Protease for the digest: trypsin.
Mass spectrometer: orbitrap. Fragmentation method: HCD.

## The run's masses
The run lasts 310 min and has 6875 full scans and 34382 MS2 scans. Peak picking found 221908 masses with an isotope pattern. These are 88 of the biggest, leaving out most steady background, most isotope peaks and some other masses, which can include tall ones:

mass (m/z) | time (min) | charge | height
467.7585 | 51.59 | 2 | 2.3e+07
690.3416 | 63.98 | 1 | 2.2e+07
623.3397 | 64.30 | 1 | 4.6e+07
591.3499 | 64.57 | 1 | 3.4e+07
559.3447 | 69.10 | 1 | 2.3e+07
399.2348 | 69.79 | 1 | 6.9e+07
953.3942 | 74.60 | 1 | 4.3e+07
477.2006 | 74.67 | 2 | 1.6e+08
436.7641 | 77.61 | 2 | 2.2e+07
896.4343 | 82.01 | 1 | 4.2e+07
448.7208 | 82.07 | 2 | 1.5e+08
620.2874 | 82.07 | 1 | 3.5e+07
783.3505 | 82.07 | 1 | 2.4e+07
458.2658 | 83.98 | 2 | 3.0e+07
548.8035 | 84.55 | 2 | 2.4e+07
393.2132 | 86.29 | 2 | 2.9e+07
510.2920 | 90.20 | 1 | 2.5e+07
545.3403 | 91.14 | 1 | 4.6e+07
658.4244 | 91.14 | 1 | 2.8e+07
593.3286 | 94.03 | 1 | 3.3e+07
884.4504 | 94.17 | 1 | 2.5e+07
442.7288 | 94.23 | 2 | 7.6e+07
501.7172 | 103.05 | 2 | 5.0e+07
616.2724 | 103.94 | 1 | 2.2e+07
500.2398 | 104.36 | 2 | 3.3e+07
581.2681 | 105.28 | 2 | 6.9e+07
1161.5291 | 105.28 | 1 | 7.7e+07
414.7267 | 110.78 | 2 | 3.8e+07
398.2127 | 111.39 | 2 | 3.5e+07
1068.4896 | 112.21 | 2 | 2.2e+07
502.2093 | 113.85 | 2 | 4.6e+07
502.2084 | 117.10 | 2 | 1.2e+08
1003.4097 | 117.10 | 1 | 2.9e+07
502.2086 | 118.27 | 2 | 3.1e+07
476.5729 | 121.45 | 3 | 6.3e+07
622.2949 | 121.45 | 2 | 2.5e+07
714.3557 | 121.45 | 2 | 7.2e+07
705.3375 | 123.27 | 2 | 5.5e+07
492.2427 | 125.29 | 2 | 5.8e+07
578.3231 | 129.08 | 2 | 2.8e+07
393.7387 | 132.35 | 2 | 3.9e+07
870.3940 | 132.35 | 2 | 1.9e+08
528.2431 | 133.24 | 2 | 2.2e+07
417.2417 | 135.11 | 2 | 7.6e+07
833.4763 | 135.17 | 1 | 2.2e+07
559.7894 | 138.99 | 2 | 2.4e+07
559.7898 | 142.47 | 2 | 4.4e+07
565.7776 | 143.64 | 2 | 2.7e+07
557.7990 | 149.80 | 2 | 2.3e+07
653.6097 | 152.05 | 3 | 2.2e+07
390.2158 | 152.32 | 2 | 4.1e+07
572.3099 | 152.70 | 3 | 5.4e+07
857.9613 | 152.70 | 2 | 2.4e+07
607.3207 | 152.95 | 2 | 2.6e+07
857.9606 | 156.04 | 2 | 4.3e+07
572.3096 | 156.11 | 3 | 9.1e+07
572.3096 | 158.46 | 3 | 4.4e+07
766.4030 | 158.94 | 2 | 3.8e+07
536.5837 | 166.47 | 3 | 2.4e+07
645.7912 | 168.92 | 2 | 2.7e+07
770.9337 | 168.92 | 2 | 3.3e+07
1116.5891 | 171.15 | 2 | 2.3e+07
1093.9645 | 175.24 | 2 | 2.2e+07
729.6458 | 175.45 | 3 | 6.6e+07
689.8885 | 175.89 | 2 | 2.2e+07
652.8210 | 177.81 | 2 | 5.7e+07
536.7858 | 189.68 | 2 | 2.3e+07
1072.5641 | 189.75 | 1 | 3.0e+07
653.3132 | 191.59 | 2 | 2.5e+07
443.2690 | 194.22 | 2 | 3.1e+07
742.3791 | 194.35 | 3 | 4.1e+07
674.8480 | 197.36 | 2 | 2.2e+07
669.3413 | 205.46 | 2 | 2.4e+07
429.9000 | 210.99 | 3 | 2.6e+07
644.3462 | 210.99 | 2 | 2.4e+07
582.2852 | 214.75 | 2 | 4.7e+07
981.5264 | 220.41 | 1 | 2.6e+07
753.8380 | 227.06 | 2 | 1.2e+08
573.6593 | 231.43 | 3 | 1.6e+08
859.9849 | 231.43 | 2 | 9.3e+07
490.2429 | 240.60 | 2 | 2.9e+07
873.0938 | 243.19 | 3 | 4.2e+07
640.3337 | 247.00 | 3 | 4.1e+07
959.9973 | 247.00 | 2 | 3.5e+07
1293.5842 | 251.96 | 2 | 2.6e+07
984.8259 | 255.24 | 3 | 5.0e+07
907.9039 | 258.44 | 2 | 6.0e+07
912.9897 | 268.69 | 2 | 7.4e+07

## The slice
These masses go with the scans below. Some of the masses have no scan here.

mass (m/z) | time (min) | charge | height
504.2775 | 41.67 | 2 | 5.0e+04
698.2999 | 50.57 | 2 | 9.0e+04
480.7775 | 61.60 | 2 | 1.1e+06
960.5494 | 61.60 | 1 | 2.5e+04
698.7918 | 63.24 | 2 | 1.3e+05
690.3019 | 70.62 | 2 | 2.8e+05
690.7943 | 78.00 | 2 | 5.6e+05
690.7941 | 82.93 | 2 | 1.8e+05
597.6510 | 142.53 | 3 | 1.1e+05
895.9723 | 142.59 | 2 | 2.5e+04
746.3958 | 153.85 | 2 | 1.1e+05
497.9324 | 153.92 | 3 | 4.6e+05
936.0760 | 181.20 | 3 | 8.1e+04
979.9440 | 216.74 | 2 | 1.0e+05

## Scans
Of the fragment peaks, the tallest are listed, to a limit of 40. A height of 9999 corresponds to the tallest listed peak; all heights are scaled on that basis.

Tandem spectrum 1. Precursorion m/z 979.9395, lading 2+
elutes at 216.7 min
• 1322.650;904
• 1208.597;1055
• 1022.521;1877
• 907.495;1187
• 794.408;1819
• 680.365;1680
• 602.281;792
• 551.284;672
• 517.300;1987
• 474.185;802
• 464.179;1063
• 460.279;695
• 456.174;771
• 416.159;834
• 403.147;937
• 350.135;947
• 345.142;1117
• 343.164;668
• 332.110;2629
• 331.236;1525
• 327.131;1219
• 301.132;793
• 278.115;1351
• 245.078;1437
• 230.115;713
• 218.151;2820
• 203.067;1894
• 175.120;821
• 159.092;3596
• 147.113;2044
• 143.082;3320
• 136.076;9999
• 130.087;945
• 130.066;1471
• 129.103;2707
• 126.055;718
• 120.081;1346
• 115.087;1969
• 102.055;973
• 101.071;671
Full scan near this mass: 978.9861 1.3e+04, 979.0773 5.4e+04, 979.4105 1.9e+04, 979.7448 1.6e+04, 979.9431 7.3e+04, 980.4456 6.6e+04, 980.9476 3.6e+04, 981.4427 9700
Labelled peaks:
147.113 y1
218.151 y2
331.236 y3
460.279 y4
517.300 y5
680.365 y6
794.408 y7
907.495 y8
1022.521 y9
1208.597 y10
1322.650 y11
143.082 b2
230.115 b3
345.142 b4
474.185 b5
129.103 y1-H2O
130.087 y1-NH3
327.131 b4-H2O
456.174 b5-H2O
115.087 a2
203.067 internal SD
245.078 internal DE
278.115 internal YN
301.132 internal NW
332.110 internal SDE
343.164 internal DLN
350.135 internal YGE
403.147 internal ASDE
416.159 internal NWD
464.179 internal NYGE
102.055 Imm-E
136.076 Imm-Y
159.092 Imm-W
Peptide: AASDEYNWDLNYGEIAK
Estimated probability: 99%

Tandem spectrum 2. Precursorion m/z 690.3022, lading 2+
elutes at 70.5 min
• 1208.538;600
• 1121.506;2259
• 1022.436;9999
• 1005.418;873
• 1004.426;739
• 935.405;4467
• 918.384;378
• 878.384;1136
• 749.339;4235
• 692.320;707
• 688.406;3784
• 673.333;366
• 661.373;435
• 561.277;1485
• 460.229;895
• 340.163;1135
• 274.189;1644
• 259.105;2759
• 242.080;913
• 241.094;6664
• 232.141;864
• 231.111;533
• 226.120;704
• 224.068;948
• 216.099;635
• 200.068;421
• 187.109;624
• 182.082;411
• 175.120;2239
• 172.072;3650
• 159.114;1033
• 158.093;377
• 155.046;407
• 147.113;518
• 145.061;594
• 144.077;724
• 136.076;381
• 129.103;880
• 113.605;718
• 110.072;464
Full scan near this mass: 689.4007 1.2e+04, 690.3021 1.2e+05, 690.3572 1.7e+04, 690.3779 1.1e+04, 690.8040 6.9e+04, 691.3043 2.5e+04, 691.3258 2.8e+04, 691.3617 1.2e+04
Labelled peaks:
175.120 y1
232.141 y2
460.229 y4
561.277 y5
692.320 y6
749.339 y7
878.384 y8
935.405 y9
1022.436 y10
1121.506 y11
1208.538 y12
172.072 b2
259.105 b3
158.093 y1-NH3
918.384 y9-NH3
1004.426 y10-H2O
1005.418 y10-NH3
155.046 b2-NH3
241.094 b3-H2O
242.080 b3-NH3
340.163 b4-H2O
144.077 a2
231.111 a3
145.061 internal GS
159.114 internal SV-CO
187.109 internal SV
216.099 internal TN
Peptide: NGSVSGEGMTNNGR
Estimated probability: 99%

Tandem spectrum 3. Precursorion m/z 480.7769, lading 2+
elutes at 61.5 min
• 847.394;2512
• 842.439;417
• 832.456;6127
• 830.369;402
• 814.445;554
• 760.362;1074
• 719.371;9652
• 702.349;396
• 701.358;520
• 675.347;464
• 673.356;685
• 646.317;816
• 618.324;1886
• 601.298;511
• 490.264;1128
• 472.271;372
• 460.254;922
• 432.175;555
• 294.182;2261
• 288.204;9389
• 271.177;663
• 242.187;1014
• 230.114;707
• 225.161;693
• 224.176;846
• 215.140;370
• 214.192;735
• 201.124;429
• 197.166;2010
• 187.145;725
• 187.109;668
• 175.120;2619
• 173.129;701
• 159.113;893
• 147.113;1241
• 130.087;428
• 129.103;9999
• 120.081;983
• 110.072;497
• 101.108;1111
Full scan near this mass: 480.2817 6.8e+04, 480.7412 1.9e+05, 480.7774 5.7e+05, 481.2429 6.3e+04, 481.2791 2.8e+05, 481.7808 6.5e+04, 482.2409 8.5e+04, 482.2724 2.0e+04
Labelled peaks:
175.120 y1
288.204 y2
490.264 y4
618.324 y5
719.371 y6
832.456 y7
242.187 b2
673.356 b6
271.177 y2-NH3
601.298 y5-NH3
701.358 y6-H2O
702.349 y6-NH3
814.445 y7-H2O
224.176 b2-H2O
225.161 b2-NH3
101.108 a1
214.192 a2
472.271 prec-NH3²⁺
187.145 internal LT-CO
215.140 internal LT
230.114 internal TQ
432.175 internal TQSD
Peptide: KLTQSDIR
Estimated probability: 99%

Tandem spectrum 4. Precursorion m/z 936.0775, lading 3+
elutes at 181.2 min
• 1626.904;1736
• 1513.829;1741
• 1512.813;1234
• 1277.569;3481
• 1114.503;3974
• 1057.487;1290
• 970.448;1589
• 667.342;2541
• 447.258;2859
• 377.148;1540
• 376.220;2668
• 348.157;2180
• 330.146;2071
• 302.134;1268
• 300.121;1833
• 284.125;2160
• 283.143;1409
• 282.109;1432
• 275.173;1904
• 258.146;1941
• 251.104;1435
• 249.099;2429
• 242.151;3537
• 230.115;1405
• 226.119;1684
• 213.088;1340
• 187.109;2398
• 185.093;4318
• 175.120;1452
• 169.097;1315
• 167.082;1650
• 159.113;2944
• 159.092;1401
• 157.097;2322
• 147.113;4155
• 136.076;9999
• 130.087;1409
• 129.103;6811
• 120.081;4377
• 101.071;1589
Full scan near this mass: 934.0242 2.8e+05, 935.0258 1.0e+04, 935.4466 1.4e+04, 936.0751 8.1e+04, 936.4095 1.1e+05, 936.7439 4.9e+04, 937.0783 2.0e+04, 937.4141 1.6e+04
Labelled peaks:
147.113 y1
275.173 y2
376.220 y3
447.258 y4
667.342 y6
970.448 y9
1057.487 y10
1114.503 y11
1277.569 y12
187.109 b2
302.134 b3
129.103 y1-H2O
130.087 y1-NH3
258.146 y2-NH3
169.097 b2-H2O
284.125 b3-H2O
159.113 a2
157.097 internal PS-CO
167.082 internal PS-H2O
185.093 internal PS
213.088 internal DP
230.115 internal TQ
251.104 internal SY
282.109 internal SDP-H2O
300.121 internal SDP
330.146 internal PSY-H2O
348.157 internal PSY
377.148 internal FND
101.071 Imm-Q
120.081 Imm-F
136.076 Imm-Y
Peptide: VSDPSYFNDFDNKYGSSTDGYATQK
Estimated probability: 90%

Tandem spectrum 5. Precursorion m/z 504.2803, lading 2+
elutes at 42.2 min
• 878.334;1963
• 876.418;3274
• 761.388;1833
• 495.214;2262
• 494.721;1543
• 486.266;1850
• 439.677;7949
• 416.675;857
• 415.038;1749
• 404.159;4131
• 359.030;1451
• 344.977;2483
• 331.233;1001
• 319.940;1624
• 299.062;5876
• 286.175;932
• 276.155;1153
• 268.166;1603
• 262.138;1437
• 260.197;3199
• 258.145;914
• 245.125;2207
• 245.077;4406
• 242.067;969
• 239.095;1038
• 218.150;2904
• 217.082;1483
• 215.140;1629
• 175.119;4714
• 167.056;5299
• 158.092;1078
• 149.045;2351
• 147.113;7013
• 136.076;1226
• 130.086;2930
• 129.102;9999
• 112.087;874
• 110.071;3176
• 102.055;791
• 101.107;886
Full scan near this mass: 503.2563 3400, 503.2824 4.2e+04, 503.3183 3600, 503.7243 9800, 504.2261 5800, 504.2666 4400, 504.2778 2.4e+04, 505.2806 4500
Labelled peaks: no ion series assigned
Peptide: no peptide assigned

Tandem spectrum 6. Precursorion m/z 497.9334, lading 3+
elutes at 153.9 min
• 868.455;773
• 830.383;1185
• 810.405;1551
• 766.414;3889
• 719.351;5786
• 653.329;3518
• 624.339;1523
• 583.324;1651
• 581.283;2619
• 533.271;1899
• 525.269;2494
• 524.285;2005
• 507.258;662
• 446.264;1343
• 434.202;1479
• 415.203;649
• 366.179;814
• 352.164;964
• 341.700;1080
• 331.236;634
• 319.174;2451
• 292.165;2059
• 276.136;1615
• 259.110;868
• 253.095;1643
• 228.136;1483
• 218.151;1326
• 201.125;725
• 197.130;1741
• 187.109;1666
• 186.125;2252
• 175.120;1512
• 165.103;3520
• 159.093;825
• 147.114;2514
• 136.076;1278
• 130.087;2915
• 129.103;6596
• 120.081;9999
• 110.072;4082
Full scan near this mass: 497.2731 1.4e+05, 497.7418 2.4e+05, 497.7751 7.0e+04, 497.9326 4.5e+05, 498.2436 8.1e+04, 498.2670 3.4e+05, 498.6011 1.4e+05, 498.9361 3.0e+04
Labelled peaks:
147.114 y1
218.151 y2
331.236 y3
446.264 y4
583.324 y5
292.165 y5²⁺
341.700 y6²⁺
868.455 y8
525.269 b5
624.339 b6
810.405 b8
581.283 b11²⁺
129.103 y1-H2O
130.087 y1-NH3
201.125 y2-NH3
533.271 y10-NH3²⁺
507.258 b5-H2O
197.130 a2
352.164 internal DVH
366.179 internal HDI
110.072 Imm-H
Peptide: [Gln->pyro-Glu]-QLGKDVADVHDIAK
Estimated probability: 99%

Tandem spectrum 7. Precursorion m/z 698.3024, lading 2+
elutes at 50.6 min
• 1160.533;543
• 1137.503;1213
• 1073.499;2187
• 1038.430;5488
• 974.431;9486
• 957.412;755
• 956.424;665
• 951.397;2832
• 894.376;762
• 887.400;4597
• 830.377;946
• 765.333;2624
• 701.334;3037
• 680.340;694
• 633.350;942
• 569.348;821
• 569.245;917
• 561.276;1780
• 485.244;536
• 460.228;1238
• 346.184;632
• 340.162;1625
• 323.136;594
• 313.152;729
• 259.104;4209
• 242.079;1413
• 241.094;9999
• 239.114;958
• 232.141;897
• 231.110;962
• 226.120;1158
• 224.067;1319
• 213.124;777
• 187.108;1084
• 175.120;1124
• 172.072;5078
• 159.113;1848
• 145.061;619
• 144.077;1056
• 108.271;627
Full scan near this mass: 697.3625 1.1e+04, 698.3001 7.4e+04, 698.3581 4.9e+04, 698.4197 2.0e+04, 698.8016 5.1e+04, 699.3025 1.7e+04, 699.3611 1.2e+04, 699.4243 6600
Compared with scan 2, this peptide measures about 16.00 Da heavier. Recurring here: that scan's b2, b3, y1, y2, y4 and y5. Shifted by that mass: that scan's y7 to 765.333, y8 to 894.376, y9 to 951.397, y10 to 1038.430, y11 to 1137.503.
Labelled peaks:
175.120 y1
232.141 y2
346.184 y3
460.228 y4
561.276 y5
765.333 y7
894.376 y8
951.397 y9
1038.430 y10
1137.503 y11
172.072 b2
259.104 b3
701.334 y7-CH4SO
830.377 y8-CH4SO
887.400 y9-CH4SO
974.431 y10-CH4SO
1073.499 y11-CH4SO
1160.533 y12-CH4SO
241.094 b3-H2O
242.079 b3-NH3
340.162 b4-H2O
144.077 a2
231.110 a3
145.061 internal GS
159.113 internal SV-CO
187.108 internal SV
Peptide: NGSVSGEGM[Oxidation]TNNGR
Estimated probability: 99%

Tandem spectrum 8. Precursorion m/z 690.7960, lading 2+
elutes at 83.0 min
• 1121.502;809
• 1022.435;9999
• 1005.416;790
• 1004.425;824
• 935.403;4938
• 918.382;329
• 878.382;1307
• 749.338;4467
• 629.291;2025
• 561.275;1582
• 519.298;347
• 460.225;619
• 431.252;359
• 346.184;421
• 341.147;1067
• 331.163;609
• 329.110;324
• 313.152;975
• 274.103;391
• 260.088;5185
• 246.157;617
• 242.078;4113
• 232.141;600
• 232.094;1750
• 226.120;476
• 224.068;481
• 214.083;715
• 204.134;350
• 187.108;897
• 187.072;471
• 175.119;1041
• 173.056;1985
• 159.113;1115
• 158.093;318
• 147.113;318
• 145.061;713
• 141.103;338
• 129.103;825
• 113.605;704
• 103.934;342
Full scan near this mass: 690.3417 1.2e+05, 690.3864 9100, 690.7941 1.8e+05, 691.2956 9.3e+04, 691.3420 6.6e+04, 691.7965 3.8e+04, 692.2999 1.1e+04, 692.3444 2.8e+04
Against scan 2, this peptide measures about 0.99 Da heavier. Recurring here: that scan's y2, y4, y5, y7, y8, y9, y10 and y11. Shifted by that mass: that scan's b2 to 173.056, b3 to 260.088.
Labelled peaks:
175.119 y1
232.141 y2
346.184 y3
460.225 y4
561.275 y5
749.338 y7
878.382 y8
935.403 y9
1022.435 y10
1121.502 y11
173.056 b2
260.088 b3
158.093 y1-NH3
918.382 y9-NH3
1004.425 y10-H2O
1005.416 y10-NH3
242.078 b3-H2O
341.147 b4-H2O
145.061 a2
232.094 a3
159.113 internal SV-CO
187.072 internal GE
187.108 internal SV
274.103 internal SGE
331.163 internal GSVS
Peptide: N[Deamidated]GSVSGEGMTNNGR
Estimated probability: 98%

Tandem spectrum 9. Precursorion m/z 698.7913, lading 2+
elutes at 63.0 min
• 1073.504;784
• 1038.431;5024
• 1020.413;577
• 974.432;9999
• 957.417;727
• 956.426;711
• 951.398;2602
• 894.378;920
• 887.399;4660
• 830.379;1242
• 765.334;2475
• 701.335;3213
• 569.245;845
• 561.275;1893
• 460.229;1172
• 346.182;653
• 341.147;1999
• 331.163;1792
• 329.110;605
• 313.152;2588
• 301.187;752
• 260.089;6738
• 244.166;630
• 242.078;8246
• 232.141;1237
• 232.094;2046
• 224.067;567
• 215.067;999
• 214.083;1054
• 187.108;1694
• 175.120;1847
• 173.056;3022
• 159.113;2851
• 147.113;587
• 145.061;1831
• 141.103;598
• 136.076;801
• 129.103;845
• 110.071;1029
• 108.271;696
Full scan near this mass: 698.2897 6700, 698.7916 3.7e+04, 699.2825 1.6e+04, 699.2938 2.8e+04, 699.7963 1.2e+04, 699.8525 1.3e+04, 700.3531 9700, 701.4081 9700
Against scan 7, the neutral mass is about 0.98 Da heavier. The peaks in common include scan 7's y2, y3, y4, y5, y7, y8, y9 and y10. Shifted by that mass: that scan's b2 to 173.056, b3 to 260.089.
Labelled peaks:
175.120 y1
232.141 y2
346.182 y3
460.229 y4
561.275 y5
765.334 y7
894.378 y8
951.398 y9
1038.431 y10
173.056 b2
260.089 b3
701.335 y7-CH4SO
830.379 y8-CH4SO
887.399 y9-CH4SO
974.432 y10-CH4SO
1020.413 y10-H2O
1073.504 y11-CH4SO
242.078 b3-H2O
341.147 b4-H2O
145.061 a2
232.094 a3
159.113 internal SV-CO
187.108 internal SV
331.163 internal GSVS
Peptide: N[Deamidated]GSVSGEGM[Oxidation]TNNGR
Estimated probability: 98%

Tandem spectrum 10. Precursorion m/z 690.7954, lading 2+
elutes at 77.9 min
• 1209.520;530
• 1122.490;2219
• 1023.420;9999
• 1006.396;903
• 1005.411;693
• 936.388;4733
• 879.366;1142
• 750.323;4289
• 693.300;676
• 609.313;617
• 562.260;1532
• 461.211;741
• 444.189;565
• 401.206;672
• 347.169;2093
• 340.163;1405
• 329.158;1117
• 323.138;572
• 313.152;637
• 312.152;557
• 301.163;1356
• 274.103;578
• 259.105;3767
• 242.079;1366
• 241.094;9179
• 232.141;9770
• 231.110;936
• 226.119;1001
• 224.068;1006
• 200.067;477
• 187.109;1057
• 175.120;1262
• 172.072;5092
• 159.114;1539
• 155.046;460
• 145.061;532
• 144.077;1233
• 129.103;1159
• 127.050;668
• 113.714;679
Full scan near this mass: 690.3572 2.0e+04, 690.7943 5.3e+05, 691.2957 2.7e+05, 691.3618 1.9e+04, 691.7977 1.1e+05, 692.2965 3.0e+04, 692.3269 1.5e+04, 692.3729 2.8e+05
Relative to scan 2, this peptide measures about 0.99 Da heavier. Recurring here: scan 2's b2, b3, y1 and y2. Moved by the same mass: scan 2's y4 to 461.211, y5 to 562.260, y6 to 693.300, y7 to 750.323, y8 to 879.366.
Labelled peaks:
175.120 y1
232.141 y2
347.169 y3
461.211 y4
562.260 y5
693.300 y6
750.323 y7
879.366 y8
936.388 y9
1023.420 y10
1122.490 y11
1209.520 y12
172.072 b2
259.105 b3
329.158 y3-H2O
444.189 y4-NH3
1005.411 y10-H2O
1006.396 y10-NH3
155.046 b2-NH3
241.094 b3-H2O
242.079 b3-NH3
340.163 b4-H2O
144.077 a2
231.110 a3
127.050 internal GS-H2O
145.061 internal GS
159.114 internal SV-CO
187.109 internal SV
274.103 internal SGE
Peptide: NGSVSGEGMTNN[Deamidated]GR
Estimated probability: 98%

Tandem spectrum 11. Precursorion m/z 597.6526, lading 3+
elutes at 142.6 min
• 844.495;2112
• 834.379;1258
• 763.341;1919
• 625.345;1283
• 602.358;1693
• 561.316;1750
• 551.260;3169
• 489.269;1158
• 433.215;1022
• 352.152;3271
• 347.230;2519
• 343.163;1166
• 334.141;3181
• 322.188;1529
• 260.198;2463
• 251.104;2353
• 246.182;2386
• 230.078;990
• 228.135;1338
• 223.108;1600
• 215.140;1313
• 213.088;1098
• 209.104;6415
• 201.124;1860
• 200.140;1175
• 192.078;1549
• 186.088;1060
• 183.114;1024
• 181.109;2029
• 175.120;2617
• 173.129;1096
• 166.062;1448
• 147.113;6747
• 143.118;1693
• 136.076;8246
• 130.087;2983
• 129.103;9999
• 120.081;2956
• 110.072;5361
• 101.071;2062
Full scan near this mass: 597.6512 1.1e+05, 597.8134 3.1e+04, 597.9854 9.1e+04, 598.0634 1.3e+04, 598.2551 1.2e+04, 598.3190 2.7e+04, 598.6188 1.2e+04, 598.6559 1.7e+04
Labelled peaks:
147.113 y1
260.198 y2
489.269 y4
602.358 y5
844.495 y7
209.104 b2
322.188 b3
551.260 b5
763.341 b7
834.379 b8
129.103 y1-H2O
130.087 y1-NH3
181.109 a2
343.163 internal LND
110.072 Imm-H
Peptide: AHLNDPDAINKLNDLK
Estimated probability: 99%

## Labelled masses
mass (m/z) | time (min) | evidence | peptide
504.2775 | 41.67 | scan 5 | unknown
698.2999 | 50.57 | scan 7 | NGSVSGEGM[Oxidation]TNNGR
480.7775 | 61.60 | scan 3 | KLTQSDIR
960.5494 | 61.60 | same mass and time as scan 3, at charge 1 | KLTQSDIR
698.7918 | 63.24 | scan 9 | N[Deamidated]GSVSGEGM[Oxidation]TNNGR
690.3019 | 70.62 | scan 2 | NGSVSGEGMTNNGR
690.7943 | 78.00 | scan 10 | NGSVSGEGMTNN[Deamidated]GR
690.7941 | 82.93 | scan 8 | N[Deamidated]GSVSGEGMTNNGR
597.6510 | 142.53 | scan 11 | AHLNDPDAINKLNDLK
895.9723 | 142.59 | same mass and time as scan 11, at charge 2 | AHLNDPDAINKLNDLK
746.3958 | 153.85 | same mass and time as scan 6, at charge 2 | [Gln->pyro-Glu]-QLGKDVADVHDIAK
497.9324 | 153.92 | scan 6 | [Gln->pyro-Glu]-QLGKDVADVHDIAK
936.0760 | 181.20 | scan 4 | VSDPSYFNDFDNKYGSSTDGYATQK
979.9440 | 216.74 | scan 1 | AASDEYNWDLNYGEIAK